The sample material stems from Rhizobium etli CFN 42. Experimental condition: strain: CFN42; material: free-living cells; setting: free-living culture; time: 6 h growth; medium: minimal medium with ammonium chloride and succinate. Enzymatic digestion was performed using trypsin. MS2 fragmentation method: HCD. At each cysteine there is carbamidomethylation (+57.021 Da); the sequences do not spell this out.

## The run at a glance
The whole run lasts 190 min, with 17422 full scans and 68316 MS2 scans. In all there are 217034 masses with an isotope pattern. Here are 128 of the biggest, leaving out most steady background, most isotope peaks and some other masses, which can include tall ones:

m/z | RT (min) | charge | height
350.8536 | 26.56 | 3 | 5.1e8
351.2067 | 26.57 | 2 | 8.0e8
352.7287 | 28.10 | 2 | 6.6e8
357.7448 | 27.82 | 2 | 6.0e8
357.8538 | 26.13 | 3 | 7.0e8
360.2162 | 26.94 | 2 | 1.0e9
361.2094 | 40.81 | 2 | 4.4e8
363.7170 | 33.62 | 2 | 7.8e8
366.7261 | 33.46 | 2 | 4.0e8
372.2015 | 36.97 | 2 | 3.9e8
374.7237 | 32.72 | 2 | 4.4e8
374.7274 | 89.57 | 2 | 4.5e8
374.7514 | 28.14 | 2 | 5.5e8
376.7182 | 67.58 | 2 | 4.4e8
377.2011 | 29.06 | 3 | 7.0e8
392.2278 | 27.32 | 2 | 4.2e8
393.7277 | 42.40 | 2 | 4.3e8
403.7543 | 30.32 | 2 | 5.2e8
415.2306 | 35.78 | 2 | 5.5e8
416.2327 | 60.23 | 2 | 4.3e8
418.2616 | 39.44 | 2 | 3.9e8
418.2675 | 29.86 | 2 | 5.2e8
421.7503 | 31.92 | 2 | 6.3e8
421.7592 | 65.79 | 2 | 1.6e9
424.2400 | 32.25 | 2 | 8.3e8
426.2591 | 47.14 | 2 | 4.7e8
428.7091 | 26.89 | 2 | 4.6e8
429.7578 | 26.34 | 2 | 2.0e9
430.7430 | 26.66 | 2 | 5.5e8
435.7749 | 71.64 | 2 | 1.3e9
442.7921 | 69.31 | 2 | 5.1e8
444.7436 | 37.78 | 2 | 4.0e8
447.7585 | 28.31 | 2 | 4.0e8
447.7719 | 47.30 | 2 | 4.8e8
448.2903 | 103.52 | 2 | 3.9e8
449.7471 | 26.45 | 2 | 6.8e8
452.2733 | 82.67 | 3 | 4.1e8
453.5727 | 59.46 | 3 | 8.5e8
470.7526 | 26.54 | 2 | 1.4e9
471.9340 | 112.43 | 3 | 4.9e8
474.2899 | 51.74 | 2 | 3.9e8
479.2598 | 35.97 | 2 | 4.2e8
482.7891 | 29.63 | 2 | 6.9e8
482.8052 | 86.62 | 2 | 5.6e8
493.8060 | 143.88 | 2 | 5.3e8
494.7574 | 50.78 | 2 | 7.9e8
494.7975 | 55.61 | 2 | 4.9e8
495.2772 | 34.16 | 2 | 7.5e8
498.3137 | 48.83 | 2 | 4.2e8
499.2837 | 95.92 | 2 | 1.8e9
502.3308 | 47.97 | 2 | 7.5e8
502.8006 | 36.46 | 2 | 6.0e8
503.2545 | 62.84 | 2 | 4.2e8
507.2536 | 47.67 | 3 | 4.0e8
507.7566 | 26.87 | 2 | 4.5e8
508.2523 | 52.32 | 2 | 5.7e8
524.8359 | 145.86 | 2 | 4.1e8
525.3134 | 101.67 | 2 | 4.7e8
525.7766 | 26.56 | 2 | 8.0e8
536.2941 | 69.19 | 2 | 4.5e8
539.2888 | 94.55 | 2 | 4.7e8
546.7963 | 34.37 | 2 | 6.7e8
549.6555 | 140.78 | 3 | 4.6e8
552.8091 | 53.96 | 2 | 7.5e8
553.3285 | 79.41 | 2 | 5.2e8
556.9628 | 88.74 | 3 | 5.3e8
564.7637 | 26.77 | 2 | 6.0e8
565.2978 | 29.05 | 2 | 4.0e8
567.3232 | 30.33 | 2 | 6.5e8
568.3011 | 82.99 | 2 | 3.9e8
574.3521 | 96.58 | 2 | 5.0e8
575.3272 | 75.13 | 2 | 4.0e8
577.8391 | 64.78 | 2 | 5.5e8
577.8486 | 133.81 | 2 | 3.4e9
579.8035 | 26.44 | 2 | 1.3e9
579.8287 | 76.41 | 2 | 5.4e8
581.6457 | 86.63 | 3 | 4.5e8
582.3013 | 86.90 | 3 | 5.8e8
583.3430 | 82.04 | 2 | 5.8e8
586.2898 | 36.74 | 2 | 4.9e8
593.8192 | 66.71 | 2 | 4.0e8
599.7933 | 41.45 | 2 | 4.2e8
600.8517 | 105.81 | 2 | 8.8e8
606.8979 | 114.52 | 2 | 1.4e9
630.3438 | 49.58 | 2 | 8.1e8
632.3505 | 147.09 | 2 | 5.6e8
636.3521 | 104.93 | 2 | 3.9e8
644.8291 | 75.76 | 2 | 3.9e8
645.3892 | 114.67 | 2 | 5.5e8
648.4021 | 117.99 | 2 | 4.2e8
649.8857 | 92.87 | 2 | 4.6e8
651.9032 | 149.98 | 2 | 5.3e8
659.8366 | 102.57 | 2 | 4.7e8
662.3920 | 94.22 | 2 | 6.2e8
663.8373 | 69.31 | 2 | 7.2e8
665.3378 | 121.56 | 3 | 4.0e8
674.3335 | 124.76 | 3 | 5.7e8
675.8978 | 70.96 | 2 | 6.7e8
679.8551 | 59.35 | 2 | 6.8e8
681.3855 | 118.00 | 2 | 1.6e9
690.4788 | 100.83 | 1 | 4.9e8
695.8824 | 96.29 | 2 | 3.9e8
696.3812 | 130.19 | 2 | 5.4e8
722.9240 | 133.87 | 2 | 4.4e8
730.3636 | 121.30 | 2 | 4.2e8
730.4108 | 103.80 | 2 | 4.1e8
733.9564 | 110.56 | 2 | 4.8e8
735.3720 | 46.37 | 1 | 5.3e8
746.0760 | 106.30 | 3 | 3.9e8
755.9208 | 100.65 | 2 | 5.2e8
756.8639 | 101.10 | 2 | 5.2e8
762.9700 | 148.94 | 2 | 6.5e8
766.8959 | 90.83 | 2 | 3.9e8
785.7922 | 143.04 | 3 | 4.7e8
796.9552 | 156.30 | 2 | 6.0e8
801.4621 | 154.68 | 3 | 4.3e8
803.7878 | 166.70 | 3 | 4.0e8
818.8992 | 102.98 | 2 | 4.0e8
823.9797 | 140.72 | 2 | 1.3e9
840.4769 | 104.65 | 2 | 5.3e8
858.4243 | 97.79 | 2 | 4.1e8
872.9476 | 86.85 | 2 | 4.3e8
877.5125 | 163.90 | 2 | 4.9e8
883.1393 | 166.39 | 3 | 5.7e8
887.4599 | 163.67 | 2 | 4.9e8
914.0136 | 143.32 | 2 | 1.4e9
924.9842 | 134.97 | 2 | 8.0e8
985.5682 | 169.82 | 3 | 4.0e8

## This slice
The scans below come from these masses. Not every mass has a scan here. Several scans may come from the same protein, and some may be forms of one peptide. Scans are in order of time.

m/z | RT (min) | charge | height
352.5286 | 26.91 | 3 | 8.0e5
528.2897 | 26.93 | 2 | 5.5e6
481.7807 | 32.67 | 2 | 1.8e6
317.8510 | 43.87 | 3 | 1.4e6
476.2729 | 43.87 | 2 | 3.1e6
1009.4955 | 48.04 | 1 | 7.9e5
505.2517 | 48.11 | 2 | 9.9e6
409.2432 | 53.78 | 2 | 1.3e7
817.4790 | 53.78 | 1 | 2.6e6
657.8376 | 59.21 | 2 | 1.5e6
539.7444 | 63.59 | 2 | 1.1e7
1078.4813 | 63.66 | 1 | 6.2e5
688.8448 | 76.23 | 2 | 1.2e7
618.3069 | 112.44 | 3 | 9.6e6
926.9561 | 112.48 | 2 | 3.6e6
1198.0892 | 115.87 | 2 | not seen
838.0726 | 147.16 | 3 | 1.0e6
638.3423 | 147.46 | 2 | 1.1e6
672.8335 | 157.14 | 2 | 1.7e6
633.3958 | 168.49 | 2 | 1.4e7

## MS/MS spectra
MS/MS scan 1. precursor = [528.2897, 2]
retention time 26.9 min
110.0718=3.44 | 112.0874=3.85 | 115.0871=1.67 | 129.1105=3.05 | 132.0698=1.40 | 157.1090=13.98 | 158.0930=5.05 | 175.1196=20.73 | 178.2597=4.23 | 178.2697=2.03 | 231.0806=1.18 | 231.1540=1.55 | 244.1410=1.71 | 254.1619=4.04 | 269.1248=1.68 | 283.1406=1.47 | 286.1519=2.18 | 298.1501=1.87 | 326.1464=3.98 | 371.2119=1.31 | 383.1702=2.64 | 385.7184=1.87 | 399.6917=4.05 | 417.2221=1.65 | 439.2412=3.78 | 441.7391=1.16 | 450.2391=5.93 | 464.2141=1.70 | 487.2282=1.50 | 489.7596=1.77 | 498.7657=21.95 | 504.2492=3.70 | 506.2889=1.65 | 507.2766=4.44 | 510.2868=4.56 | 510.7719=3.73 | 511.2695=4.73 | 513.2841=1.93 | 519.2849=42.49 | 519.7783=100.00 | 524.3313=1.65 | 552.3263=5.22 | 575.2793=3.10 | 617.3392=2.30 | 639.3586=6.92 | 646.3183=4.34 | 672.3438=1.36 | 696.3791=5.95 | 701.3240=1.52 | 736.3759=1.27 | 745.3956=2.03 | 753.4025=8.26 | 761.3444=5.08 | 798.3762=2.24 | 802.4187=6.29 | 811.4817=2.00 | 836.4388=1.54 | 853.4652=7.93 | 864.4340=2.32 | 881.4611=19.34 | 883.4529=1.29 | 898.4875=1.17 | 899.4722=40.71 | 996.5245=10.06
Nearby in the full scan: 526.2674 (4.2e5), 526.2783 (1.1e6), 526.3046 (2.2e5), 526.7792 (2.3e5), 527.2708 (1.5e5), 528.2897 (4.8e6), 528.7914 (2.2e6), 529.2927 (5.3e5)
Hits:
* RPGQLSGGQR (99%)
Fragment ions: 112.0874: R-NH3 immonium | 157.1090: y1-H2O | 158.0930: y1-NH3 | 175.1196: y1 | 254.1619: b2 | 283.1406: internal PGQ | 286.1519: y2-NH3 | 417.2221: y4 | 439.2412: b4 | 450.2391: y9++ | 487.2282: y5-NH3 | 504.2492: y5 | 519.2849: precursor-H2O++ | 519.7783: precursor-NH3++ | 524.3313: a5 | 552.3263: b5 | 617.3392: y6 | 639.3586: b6 | 696.3791: b7 | 736.3759: b8-NH3 | 745.3956: y7 | 753.4025: b8 | 802.4187: y8 | 853.4652: a9 | 864.4340: b9-NH3 | 881.4611: b9 | 899.4722: y9

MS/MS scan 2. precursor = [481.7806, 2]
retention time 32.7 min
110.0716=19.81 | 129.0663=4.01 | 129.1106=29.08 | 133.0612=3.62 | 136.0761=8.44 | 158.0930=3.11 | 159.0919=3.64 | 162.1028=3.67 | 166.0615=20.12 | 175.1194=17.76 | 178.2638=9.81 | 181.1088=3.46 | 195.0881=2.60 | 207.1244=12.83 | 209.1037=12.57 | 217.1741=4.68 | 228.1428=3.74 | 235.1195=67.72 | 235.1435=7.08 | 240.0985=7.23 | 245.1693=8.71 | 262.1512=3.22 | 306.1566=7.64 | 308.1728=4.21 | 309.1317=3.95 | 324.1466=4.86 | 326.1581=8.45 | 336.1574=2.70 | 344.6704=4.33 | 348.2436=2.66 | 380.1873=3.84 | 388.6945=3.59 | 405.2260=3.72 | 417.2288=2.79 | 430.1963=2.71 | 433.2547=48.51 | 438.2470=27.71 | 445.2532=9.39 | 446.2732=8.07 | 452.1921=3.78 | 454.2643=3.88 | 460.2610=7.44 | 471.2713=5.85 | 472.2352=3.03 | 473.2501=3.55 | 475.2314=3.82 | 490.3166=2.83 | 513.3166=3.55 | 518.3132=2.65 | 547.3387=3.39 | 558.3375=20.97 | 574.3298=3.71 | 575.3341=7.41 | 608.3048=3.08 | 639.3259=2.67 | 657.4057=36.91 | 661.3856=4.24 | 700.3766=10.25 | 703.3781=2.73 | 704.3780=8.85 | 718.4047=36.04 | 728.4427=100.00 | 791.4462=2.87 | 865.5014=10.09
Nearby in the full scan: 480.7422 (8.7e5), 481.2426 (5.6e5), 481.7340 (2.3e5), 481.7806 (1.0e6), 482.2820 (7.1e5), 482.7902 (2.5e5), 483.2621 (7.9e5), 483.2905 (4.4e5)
Hits:
* PHAVLAQAR (99%)
Fragment ions: 110.0716: H immonium | 158.0930: y1-NH3 | 175.1194: y1 | 181.1088: internal HA-CO | 207.1244: a2 | 209.1037: internal HA | 235.1195: b2 | 306.1566: b3 | 308.1728: internal HAV | 405.2260: b4 | 433.2547: y8++ | 445.2532: y4 | 490.3166: a5 | 518.3132: b5 | 558.3375: y5 | 657.4057: y6 | 700.3766: b7-NH3 | 728.4427: y7 | 865.5014: y8

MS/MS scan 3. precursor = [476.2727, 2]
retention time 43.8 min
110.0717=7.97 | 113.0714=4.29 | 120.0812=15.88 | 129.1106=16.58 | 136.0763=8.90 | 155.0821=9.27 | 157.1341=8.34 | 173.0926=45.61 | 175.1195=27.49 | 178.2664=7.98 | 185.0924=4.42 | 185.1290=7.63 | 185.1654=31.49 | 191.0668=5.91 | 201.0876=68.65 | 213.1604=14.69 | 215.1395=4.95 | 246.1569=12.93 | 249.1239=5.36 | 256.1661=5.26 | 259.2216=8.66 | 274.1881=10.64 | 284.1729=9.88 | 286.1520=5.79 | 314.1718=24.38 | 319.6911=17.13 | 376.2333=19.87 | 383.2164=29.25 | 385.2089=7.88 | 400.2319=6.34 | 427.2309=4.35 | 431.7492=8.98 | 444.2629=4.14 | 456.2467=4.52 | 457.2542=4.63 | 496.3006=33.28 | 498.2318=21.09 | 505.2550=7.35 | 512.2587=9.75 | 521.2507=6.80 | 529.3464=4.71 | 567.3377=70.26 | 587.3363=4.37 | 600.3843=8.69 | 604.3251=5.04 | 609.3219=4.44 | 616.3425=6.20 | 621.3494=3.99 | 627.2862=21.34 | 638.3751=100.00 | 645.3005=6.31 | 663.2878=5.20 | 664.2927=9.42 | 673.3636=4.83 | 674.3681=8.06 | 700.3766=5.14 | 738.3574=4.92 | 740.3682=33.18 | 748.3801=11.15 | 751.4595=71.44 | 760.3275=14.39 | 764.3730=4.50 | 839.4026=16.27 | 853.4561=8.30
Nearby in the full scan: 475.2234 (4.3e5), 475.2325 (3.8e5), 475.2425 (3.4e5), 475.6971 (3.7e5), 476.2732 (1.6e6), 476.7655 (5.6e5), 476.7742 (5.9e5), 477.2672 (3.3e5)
Hits:
* AELAALHAR (99%)
Fragment ions: 110.0717: H immonium | 157.1341: internal LA-CO | 173.0926: a2 | 175.1195: y1 | 185.1290: internal LA | 201.0876: b2 | 246.1569: y2 | 256.1661: internal LAA | 284.1729: y5++ | 314.1718: b3 | 319.6911: y6++ | 376.2333: y7++ | 383.2164: y3 | 385.2089: b4 | 431.7492: y8-H2O++ | 456.2467: b5 | 496.3006: y4 | 567.3377: y5 | 621.3494: y6-NH3 | 638.3751: y6 | 751.4595: y7

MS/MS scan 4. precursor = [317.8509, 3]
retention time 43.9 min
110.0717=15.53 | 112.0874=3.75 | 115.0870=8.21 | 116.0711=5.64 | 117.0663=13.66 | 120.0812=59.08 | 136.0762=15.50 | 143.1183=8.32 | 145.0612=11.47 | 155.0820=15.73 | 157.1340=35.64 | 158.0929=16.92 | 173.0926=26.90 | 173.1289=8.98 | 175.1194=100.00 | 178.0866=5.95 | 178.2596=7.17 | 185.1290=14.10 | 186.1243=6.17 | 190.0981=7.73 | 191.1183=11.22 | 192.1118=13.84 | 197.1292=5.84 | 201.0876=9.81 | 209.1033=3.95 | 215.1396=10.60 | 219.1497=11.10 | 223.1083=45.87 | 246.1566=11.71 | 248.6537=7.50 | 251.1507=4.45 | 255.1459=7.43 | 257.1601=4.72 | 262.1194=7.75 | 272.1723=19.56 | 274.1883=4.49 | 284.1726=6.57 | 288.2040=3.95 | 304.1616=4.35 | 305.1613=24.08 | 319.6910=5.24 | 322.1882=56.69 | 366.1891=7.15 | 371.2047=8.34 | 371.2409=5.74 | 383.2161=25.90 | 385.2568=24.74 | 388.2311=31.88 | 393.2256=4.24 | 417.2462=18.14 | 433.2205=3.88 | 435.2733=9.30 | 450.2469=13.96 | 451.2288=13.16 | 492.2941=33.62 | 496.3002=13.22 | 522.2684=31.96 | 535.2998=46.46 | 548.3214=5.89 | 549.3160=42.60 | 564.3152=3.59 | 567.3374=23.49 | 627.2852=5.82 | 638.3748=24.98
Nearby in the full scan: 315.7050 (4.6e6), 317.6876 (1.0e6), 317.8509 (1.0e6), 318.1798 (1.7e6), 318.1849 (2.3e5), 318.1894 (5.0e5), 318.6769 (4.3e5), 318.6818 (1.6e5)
Same neutral mass as scan 3, at another charge and at about the same time. Shared peaks include scan 3's y1, y2, y3, y4, y5, y5++, y6 and y6++.
Hits:
* AELAALHAR (99%)
Fragment ions: 110.0717: H immonium | 112.0874: R-NH3 immonium | 158.0929: y1-NH3 | 173.0926: a2 | 175.1194: y1 | 192.1118: y3++ | 201.0876: b2 | 246.1566: y2 | 248.6537: y4++ | 284.1726: y5++ | 319.6910: y6++ | 322.1882: internal ALH | 366.1891: y3-NH3 | 383.2161: y3 | 393.2256: internal AALH | 496.3002: y4 | 567.3374: y5 | 638.3748: y6

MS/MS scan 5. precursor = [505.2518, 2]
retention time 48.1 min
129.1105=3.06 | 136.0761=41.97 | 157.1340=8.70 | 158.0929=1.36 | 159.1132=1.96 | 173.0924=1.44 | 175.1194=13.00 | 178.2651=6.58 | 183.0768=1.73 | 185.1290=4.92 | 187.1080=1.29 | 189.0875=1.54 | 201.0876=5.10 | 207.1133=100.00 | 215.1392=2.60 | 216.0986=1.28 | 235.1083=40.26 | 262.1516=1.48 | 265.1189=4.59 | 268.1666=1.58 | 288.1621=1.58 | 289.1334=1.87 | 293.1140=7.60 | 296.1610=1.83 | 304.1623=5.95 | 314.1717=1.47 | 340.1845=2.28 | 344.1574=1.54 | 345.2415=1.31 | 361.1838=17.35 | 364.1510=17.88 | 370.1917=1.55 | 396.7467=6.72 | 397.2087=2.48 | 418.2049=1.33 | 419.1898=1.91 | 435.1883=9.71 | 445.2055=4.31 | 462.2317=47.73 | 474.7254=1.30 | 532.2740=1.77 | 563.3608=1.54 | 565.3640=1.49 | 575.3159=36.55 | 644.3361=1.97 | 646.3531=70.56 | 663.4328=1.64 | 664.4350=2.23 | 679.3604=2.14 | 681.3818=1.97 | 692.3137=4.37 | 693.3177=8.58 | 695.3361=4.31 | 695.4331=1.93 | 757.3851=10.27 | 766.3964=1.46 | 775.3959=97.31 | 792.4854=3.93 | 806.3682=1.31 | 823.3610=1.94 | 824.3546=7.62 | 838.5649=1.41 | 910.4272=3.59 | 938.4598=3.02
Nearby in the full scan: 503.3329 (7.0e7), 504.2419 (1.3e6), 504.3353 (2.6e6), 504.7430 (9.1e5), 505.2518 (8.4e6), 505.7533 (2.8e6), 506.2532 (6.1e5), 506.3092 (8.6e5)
Hits:
* AYEAITGER (99%)
Fragment ions: 136.0761: Y immonium | 157.1340: internal AI-CO | 158.0929: y1-NH3 | 173.0924: internal EA-CO | 175.1194: y1 | 183.0768: internal EA-H2O | 185.1290: internal AI | 201.0876: internal EA | 207.1133: a2 | 215.1392: internal IT | 235.1083: b2 | 265.1189: internal YE-CO | 288.1621: y5++ | 293.1140: internal YE | 296.1610: internal EAI-H2O | 304.1623: y2 | 314.1717: internal EAI | 344.1574: y3-NH3 | 361.1838: y3 | 364.1510: b3 | 435.1883: b4 | 445.2055: y4-NH3 | 462.2317: y4 | 575.3159: y5 | 646.3531: y6 | 757.3851: y7-H2O | 775.3959: y7 | 938.4598: y8

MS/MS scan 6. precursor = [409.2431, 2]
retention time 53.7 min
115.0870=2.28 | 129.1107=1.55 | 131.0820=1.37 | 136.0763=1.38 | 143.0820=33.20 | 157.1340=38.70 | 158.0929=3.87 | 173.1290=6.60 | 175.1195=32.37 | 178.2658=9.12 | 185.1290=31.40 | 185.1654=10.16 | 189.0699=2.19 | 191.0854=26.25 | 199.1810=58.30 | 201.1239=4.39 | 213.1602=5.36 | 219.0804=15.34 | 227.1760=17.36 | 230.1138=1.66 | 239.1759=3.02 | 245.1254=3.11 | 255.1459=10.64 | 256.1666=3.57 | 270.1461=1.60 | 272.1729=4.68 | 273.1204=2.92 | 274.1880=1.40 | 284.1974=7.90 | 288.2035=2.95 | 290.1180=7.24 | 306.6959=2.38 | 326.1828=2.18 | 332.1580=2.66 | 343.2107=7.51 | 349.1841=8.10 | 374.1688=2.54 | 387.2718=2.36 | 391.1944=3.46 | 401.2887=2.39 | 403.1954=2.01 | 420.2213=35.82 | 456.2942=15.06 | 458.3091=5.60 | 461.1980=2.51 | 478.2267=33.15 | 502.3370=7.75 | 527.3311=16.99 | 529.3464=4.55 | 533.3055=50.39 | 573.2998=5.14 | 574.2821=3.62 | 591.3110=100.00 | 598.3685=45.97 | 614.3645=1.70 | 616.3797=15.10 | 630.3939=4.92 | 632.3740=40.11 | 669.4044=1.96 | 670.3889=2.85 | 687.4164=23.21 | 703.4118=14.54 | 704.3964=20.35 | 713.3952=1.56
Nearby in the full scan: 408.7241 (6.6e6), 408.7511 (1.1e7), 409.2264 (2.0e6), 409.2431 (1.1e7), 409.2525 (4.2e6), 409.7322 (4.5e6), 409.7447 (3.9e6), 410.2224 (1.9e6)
Hits:
* IIISTDR (90%)
Fragment ions: 158.0929: y1-NH3 | 175.1195: y1 | 199.1810: a2 | 227.1760: b2 | 273.1204: y2-NH3 | 374.1688: y3-NH3 | 391.1944: y3 | 461.1980: y4-NH3 | 478.2267: y4 | 573.2998: y5-H2O | 574.2821: y5-NH3 | 591.3110: y5 | 704.3964: y6
Apparently also in the isolation window: SMAALAPR, charge 2, m/z 408.72; its peaks: 219.0804: b2 | 272.1729: y2 | 290.1180: b3 | 343.2107: y3 | 456.2942: y4 | 527.3311: y5 | 598.3685: y6

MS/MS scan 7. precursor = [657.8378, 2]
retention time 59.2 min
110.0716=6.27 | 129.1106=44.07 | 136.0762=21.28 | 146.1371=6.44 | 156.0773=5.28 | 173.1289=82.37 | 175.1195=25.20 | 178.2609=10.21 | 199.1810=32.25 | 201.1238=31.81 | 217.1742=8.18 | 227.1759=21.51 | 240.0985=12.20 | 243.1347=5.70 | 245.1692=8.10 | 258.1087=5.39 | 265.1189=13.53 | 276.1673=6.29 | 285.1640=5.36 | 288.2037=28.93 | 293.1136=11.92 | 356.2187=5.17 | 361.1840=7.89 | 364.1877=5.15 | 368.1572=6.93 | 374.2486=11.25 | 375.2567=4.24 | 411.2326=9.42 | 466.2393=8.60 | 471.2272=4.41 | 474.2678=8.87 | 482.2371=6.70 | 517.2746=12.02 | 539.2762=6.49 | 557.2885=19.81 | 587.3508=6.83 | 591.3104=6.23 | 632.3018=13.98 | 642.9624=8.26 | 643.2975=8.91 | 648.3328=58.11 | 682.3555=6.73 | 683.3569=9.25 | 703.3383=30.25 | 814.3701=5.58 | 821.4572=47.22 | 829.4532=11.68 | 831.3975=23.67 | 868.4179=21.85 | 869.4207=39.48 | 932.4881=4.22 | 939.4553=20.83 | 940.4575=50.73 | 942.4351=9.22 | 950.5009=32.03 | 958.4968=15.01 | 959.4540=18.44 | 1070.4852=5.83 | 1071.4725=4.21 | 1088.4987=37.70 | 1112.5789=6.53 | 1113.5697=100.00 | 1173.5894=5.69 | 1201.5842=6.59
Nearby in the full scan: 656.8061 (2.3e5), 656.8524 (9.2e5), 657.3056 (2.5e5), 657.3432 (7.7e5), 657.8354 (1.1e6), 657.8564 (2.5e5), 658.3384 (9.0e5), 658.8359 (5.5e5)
Hits:
* ILEQQADNDIR (99%)
Fragment ions: 175.1195: y1 | 199.1810: a2 | 227.1759: b2 | 288.2037: y2 | 356.2187: b3 | 471.2272: y8-H2O++ | 517.2746: y4 | 632.3018: y5 | 703.3383: y6 | 814.3701: y7-NH3 | 831.3975: y7 | 942.4351: y8-NH3 | 959.4540: y8 | 1070.4852: y9-H2O | 1071.4725: y9-NH3 | 1088.4987: y9 | 1201.5842: y10

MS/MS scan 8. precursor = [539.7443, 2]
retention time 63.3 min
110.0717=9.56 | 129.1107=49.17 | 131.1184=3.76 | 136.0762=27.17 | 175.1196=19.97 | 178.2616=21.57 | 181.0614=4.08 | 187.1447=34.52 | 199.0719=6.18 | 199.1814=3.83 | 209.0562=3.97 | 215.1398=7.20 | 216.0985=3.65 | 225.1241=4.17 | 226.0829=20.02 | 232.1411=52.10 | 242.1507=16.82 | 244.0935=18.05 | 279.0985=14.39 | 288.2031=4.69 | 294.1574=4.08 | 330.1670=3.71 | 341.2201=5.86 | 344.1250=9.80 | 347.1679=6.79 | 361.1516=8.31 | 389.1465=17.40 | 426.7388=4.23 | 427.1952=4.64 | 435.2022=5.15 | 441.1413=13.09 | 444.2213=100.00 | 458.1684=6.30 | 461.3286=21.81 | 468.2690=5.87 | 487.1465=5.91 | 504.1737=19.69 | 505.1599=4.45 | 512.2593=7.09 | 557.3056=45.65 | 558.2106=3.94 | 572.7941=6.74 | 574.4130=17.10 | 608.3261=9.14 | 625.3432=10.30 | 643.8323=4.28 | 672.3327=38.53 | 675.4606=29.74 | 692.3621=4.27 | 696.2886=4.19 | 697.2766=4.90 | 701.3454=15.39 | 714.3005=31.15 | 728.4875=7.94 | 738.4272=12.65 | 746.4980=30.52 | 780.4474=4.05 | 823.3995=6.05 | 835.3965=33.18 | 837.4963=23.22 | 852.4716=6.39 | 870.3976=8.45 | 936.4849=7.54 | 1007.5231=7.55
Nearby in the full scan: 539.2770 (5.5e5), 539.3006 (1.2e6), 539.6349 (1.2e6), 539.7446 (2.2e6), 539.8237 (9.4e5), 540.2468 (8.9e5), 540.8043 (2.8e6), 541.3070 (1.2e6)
Hits:
* ENYDLPDGR (99%)
Fragment ions: 136.0762: Y immonium | 175.1196: y1 | 216.0985: a2 | 226.0829: b2-H2O | 232.1411: y2 | 244.0935: b2 | 279.0985: internal YD | 347.1679: y3 | 389.1465: b3-H2O | 427.1952: y4-NH3 | 444.2213: y4 | 504.1737: b4-H2O | 505.1599: b4-NH3 | 557.3056: y5 | 672.3327: y6 | 835.3965: y7

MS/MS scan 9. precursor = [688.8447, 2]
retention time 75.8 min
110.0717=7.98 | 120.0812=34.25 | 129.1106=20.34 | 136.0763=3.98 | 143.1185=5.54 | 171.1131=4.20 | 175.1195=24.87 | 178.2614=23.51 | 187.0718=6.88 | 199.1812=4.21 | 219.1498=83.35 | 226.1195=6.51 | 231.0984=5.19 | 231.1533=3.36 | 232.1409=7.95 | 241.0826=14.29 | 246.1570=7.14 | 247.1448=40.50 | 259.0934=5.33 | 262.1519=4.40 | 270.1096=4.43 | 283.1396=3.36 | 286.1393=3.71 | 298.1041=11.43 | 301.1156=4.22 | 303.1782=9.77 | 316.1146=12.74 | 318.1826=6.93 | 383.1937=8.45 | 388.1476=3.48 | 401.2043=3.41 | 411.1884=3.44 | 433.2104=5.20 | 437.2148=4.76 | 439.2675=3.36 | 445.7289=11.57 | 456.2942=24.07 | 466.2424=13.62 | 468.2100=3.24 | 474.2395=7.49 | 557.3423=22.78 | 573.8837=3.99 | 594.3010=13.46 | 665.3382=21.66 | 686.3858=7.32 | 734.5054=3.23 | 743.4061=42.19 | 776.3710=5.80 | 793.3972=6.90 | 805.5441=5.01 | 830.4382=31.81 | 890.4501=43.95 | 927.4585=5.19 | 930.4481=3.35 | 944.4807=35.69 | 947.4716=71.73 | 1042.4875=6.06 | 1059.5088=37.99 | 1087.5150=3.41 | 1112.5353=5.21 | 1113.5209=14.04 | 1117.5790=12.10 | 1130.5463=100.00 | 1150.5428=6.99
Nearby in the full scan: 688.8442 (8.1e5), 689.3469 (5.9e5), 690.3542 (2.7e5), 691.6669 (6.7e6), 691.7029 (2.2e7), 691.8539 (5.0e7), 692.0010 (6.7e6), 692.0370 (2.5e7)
Hits:
* FVADNSGETPLAR (99%)
Fragment ions: 120.0812: F immonium | 143.1185: internal VA-CO | 171.1131: internal VA | 175.1195: y1 | 187.0718: internal AD | 219.1498: a2 | 231.0984: internal ET | 246.1570: y2 | 247.1448: b2 | 286.1393: internal VAD | 301.1156: internal ADN | 318.1826: b3 | 388.1476: internal ADNS | 433.2104: b4 | 439.2675: y4-NH3 | 456.2942: y4 | 557.3423: y5 | 686.3858: y6 | 743.4061: y7 | 830.4382: y8 | 927.4585: y9-NH3 | 944.4807: y9 | 1042.4875: y10-NH3 | 1059.5088: y10 | 1112.5353: y11-H2O | 1113.5209: b11-H2O | 1130.5463: y11

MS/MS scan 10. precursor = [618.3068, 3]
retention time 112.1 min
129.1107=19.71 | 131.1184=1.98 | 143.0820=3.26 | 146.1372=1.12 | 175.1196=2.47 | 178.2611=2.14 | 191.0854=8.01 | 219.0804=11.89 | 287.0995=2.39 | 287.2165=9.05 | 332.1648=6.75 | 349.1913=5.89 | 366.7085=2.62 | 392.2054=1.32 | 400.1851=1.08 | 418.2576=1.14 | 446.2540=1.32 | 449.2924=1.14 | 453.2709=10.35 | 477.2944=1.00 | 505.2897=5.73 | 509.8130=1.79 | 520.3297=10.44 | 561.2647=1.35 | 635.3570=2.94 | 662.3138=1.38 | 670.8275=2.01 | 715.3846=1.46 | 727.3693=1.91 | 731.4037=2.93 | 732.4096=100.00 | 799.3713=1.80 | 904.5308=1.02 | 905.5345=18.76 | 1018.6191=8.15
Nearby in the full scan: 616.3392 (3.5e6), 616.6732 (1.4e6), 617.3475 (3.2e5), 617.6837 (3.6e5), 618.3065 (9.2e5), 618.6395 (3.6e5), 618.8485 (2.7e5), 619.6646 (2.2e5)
Hits:
* DGNIILADEIHTPDSSR (90%)
Fragment ions: 175.1196: y1 | 287.0995: b3 | 400.1851: b4 | 561.2647: y5 | 662.3138: y6 | 670.8275: y12++ | 727.3693: y13++ | 799.3713: y7

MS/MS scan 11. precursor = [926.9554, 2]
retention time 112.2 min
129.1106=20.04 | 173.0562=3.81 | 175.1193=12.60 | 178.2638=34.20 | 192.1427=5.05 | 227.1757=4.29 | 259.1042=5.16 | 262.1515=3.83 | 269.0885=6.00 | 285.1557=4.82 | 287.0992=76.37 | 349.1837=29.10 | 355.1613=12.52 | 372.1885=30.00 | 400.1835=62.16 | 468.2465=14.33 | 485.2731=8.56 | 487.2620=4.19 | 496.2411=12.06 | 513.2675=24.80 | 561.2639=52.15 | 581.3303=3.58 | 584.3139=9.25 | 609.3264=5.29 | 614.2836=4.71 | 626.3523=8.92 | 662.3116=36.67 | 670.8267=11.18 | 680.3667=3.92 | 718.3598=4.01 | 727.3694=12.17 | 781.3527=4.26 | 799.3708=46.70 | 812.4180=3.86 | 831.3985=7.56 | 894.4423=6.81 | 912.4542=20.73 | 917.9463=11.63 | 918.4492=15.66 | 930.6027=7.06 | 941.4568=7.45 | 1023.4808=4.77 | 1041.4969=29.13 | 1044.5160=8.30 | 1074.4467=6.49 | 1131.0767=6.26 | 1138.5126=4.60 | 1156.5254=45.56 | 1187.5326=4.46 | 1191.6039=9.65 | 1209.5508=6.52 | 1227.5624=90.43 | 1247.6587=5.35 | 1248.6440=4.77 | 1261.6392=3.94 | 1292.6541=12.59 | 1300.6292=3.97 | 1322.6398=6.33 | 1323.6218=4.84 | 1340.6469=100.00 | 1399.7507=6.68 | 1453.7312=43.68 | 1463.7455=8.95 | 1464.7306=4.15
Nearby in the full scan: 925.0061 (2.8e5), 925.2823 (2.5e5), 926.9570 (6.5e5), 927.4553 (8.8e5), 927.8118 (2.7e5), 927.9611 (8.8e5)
Same neutral mass as scan 10, at another charge and at about the same time. The peaks in common include that scan's b3, b4, y1, y5, y6, y7, y12++ and y13++.
Hits:
* DGNIILADEIHTPDSSR (99%)
Fragment ions: 173.0562: b2 | 175.1193: y1 | 227.1757: internal II | 259.1042: a3 | 262.1515: y2 | 269.0885: b3-H2O | 285.1557: internal GNI | 287.0992: b3 | 349.1837: y3 | 372.1885: a4 | 400.1835: b4 | 485.2731: a5 | 496.2411: b5-NH3 | 513.2675: b5 | 561.2639: y5 | 609.3264: b6-NH3 | 614.2836: y11++ | 626.3523: b6 | 662.3116: y6 | 670.8267: y12++ | 680.3667: b7-NH3 | 718.3598: y13-H2O++ | 727.3694: y13++ | 781.3527: y7-H2O | 799.3708: y7 | 812.4180: b8 | 894.4423: y8-H2O | 912.4542: y8 | 917.9463: precursor-H2O++ | 918.4492: precursor-NH3++ | 941.4568: b9 | 1023.4808: y9-H2O | 1041.4969: y9 | 1138.5126: y10-H2O | 1156.5254: y10 | 1191.6039: b11 | 1209.5508: y11-H2O | 1227.5624: y11 | 1292.6541: b12 | 1322.6398: y12-H2O | 1323.6218: y12-NH3 | 1340.6469: y12 | 1453.7312: y13

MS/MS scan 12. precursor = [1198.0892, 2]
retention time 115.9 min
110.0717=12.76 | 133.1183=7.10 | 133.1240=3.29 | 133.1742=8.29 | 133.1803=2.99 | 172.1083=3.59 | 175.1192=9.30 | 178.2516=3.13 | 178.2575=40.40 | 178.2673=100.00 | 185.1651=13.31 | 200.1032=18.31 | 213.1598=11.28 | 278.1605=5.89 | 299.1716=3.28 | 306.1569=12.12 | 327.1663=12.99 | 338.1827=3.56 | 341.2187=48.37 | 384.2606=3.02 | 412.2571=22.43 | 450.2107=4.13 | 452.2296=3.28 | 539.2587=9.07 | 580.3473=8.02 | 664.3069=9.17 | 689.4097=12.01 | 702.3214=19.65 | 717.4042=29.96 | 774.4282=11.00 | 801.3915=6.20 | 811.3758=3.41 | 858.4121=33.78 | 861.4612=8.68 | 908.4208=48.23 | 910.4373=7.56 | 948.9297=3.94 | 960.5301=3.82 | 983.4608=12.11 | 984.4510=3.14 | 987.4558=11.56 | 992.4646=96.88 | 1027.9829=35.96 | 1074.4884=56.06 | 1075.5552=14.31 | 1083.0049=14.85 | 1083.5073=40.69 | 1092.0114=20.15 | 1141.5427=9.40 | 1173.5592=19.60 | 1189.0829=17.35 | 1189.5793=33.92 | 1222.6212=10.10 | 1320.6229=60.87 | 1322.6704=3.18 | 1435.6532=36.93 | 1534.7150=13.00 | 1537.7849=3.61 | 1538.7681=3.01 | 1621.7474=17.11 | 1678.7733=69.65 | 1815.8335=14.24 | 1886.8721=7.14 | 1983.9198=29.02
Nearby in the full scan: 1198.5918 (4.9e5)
Hits:
* LVQAPAHGSVDFVSEGVYSNYR (99%)
Fragment ions: 110.0717: H immonium | 172.1083: internal QA-CO | 175.1192: y1 | 185.1651: a2 | 200.1032: internal QA | 213.1598: b2 | 299.1716: internal VQA | 306.1569: internal PAH | 338.1827: y2 | 341.2187: b3 | 384.2606: a4 | 412.2571: b4 | 450.2107: internal PAHGS | 452.2296: y3 | 539.2587: y4 | 580.3473: b6 | 689.4097: a7 | 702.3214: y5 | 717.4042: b7 | 774.4282: b8 | 801.3915: y6 | 811.3758: y14++ | 858.4121: y7 | 861.4612: b9 | 908.4208: y16++ | 960.5301: b10 | 983.4608: y18-H2O++ | 987.4558: y8 | 992.4646: y18++ | 1027.9829: y19++ | 1074.4884: y9 | 1075.5552: b11 | 1083.0049: y20-H2O++ | 1083.5073: y20-NH3++ | 1092.0114: y20++ | 1141.5427: y21++ | 1173.5592: y10 | 1189.0829: precursor-H2O++ | 1189.5793: precursor-NH3++ | 1222.6212: b12 | 1320.6229: y11 | 1435.6532: y12 | 1534.7150: y13 | 1621.7474: y14 | 1678.7733: y15 | 1815.8335: y16 | 1886.8721: y17 | 1983.9198: y18

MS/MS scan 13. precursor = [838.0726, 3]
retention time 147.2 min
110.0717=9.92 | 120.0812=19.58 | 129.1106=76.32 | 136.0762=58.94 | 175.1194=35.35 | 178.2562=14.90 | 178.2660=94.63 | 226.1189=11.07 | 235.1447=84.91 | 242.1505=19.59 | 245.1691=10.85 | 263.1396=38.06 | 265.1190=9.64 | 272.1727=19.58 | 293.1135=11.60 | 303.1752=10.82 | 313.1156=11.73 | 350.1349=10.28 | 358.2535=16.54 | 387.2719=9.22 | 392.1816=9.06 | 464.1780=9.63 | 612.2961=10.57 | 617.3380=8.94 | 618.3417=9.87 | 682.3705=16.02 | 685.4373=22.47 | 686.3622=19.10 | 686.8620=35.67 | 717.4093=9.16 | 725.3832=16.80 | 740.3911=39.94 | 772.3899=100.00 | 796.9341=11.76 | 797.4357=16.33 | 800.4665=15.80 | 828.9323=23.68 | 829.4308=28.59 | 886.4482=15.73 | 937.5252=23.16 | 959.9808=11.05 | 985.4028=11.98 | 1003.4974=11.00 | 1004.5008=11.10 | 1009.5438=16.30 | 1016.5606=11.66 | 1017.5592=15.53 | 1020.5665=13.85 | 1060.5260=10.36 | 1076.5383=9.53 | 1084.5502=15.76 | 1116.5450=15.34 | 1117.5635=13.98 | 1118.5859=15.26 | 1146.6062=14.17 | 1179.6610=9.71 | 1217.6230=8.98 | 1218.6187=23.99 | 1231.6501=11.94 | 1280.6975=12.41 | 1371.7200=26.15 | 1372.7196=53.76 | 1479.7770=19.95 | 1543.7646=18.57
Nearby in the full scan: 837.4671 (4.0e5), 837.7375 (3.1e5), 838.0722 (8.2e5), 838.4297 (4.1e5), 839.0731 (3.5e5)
Hits:
* VYENSFDLPNTFM[+15.9949]HDGAAVLVR with an M+1 precursor (99%)
Fragment ions: 110.0717: H immonium | 120.0812: F immonium | 136.0762: Y immonium | 175.1194: y1 | 235.1447: a2 | 242.1505: internal AAV | 263.1396: b2 | 350.1349: internal SFD | 387.2719: y3 | 392.1816: b3 | 464.1780: internal NSFD | 685.4373: y7 | 740.3911: y14-CH4SO++ | 772.3899: y14++ | 796.9341: y15-CH4SO++ | 797.4357: y15-CH4SO++ iso1 | 800.4665: y8 | 828.9323: y15++ | 829.4308: y15++ iso1 | 886.4482: y16++ | 937.5252: y9 | 959.9808: y17++ | 1003.4974: y18++ | 1020.5665: y10-CH4SO | 1060.5260: y19++ | 1084.5502: y10 | 1479.7770: y14-CH4SO | 1543.7646: y14

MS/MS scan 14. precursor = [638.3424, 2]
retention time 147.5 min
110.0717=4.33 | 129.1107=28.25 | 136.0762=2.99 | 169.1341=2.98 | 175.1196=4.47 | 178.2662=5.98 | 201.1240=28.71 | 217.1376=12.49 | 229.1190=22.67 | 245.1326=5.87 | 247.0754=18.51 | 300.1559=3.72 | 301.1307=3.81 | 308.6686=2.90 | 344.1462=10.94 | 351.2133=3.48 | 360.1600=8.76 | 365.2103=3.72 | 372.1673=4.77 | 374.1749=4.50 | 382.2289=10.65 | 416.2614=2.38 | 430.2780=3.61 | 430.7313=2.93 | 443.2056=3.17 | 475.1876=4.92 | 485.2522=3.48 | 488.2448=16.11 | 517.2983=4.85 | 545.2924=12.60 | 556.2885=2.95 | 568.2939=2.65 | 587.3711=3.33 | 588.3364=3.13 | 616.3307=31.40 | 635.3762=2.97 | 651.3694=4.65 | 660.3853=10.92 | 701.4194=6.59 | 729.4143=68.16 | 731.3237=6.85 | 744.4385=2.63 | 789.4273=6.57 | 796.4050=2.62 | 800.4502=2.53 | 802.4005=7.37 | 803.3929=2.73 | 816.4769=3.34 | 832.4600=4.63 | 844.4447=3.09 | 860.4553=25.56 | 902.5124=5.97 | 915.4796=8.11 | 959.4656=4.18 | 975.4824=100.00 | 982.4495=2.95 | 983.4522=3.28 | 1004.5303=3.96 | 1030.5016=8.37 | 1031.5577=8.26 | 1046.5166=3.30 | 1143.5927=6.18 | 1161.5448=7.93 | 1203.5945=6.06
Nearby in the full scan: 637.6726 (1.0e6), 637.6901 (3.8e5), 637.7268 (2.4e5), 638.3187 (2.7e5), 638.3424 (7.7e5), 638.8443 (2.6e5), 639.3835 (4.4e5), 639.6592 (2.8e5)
Hits:
* MLEIEPFLQR (90%)
Fragment ions: 175.1196: y1 | 217.1376: a2 | 245.1326: b2 | 374.1749: b3 | 416.2614: y3 | 660.3853: y5 | 789.4273: y6 | 902.5124: y7 | 1031.5577: y8

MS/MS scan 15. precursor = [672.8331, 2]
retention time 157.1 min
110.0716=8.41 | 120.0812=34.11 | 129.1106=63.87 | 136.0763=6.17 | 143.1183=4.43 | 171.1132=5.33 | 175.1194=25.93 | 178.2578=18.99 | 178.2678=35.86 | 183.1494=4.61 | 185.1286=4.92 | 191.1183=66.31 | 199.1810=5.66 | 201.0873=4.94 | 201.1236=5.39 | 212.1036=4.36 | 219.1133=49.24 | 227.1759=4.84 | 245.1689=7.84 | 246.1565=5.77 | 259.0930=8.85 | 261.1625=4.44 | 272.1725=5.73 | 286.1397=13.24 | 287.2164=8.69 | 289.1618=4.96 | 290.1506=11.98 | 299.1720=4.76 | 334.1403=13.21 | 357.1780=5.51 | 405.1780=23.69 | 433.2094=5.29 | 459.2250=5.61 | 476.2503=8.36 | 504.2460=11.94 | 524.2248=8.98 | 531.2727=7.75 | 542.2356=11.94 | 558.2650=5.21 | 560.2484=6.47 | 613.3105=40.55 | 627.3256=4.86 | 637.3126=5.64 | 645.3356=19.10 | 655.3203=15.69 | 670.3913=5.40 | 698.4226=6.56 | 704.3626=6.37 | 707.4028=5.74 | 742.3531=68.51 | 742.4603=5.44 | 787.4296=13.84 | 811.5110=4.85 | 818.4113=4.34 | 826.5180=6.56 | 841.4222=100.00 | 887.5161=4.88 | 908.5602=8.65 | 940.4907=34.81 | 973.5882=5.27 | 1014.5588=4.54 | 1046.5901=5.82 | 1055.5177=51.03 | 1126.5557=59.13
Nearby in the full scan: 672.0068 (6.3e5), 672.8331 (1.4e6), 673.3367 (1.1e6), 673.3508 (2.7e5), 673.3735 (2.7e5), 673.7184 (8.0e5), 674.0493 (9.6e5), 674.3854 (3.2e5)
Hits:
* AFADVVEGYFAR (99%)
Fragment ions: 120.0812: F immonium | 136.0763: Y immonium | 175.1194: y1 | 191.1183: a2 | 219.1133: b2 | 246.1565: y2 | 286.1397: internal ADV | 290.1506: b3 | 334.1403: internal FAD | 405.1780: b4 | 433.2094: internal FADV | 476.2503: a5 | 504.2460: b5 | 613.3105: y5 | 637.3126: y11++ | 742.3531: y6 | 841.4222: y7 | 940.4907: y8 | 1055.5177: y9 | 1126.5557: y10

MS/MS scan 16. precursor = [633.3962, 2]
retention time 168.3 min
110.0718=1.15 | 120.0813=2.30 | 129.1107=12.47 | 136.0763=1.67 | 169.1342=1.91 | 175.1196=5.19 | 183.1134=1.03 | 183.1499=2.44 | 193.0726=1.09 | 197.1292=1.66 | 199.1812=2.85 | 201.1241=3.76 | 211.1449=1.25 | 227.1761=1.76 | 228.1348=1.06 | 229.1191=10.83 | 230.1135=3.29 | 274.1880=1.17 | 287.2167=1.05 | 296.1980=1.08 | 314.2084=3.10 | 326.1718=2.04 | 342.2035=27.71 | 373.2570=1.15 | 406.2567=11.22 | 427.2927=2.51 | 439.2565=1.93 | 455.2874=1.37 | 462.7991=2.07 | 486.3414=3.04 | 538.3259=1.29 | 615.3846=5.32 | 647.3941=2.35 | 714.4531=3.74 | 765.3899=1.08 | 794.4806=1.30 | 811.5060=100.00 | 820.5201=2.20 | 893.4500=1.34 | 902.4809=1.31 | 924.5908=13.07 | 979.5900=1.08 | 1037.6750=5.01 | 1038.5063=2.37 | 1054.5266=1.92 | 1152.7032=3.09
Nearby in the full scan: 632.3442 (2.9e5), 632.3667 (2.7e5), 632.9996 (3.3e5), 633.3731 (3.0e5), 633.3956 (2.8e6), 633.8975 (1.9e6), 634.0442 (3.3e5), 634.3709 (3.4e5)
Hits:
* LDILPVEIVVR (99%)
Fragment ions: 169.1342: internal PV-CO | 175.1196: y1 | 183.1499: internal LP-CO | 197.1292: internal PV | 199.1812: internal IL-CO | 201.1241: a2 | 211.1449: internal LP | 227.1761: internal IL | 229.1191: b2 | 274.1880: y2 | 314.2084: a3 | 326.1718: internal PVE | 342.2035: b3 | 373.2570: y3 | 406.2567: y7++ | 427.2927: a4 | 439.2565: internal DILP | 455.2874: b4 | 462.7991: y8++ | 486.3414: y4 | 538.3259: internal PVEIV | 615.3846: y5 | 714.4531: y6 | 794.4806: y7-NH3 | 811.5060: y7 | 924.5908: y8 | 1037.6750: y9 | 1152.7032: y10

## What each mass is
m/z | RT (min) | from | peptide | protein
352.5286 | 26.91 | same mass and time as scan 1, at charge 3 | RPGQLSGGQR | Probable sugar ABC transporter, ATP-binding protein (Q2K8I1)
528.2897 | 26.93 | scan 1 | RPGQLSGGQR | Probable sugar ABC transporter, ATP-binding protein (Q2K8I1)
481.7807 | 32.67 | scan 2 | PHAVLAQAR | Probable glycosyltransferase protein (Q2K9X5)
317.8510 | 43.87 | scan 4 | AELAALHAR | Probable sugar ABC transporter, ATP-binding protein (Q2K8I1)
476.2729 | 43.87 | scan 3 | AELAALHAR | Probable sugar ABC transporter, ATP-binding protein (Q2K8I1)
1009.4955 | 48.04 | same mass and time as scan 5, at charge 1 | AYEAITGER | purC
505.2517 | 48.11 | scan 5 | AYEAITGER | purC
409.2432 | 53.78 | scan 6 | IIISTDR | purC
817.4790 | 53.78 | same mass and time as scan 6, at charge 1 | IIISTDR | purC
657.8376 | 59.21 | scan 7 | ILEQQADNDIR | Probable glycosyltransferase protein (Q2K9X5)
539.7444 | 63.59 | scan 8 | ENYDLPDGR | purC
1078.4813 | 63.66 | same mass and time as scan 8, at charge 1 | ENYDLPDGR | purC
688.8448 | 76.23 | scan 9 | FVADNSGETPLAR | purC
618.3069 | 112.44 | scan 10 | DGNIILADEIHTPDSSR | purC
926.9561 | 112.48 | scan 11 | DGNIILADEIHTPDSSR | purC
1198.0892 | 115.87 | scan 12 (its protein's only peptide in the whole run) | LVQAPAHGSVDFVSEGVYSNYR | Hypothetical conserved protein (Q2KBA8) (rests on one peptide)
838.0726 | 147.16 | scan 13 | VYENSFDLPNTFM[+15.9949]HDGAAVLVR with an M+1 precursor | Carbamoyltransferase protein (Q8KIP0)
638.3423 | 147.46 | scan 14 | MLEIEPFLQR | Probable sugar ABC transporter, ATP-binding protein (Q2K8I1)
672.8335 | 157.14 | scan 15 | AFADVVEGYFAR | Probable glycosyltransferase protein (Q2K9X5)
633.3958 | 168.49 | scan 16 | LDILPVEIVVR | purC

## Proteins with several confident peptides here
- Scans 1, 3, 4 and 14: 3 peptides of Probable sugar ABC transporter, ATP-binding protein (RHE_CH02071, Q2K8I1). These scans cover residues 120-139 and 174-182 of its 359 residues.
- Scans 2, 7 and 15: 3 peptides of Probable glycosyltransferase protein (RHE_CH01559, Q2K9X5). These scans cover residues 209-219, 435-443 and 446-457 of its 520 residues.
- Scans 5, 6, 8, 9, 10, 11 and 16: 6 peptides of Phosphoribosylaminoimidazole-succinocarboxamide synthase (purC, Q2K4S0). These scans cover residues 22-30, 32-38, 89-99, 209-225 and 283-304 of its 314 residues.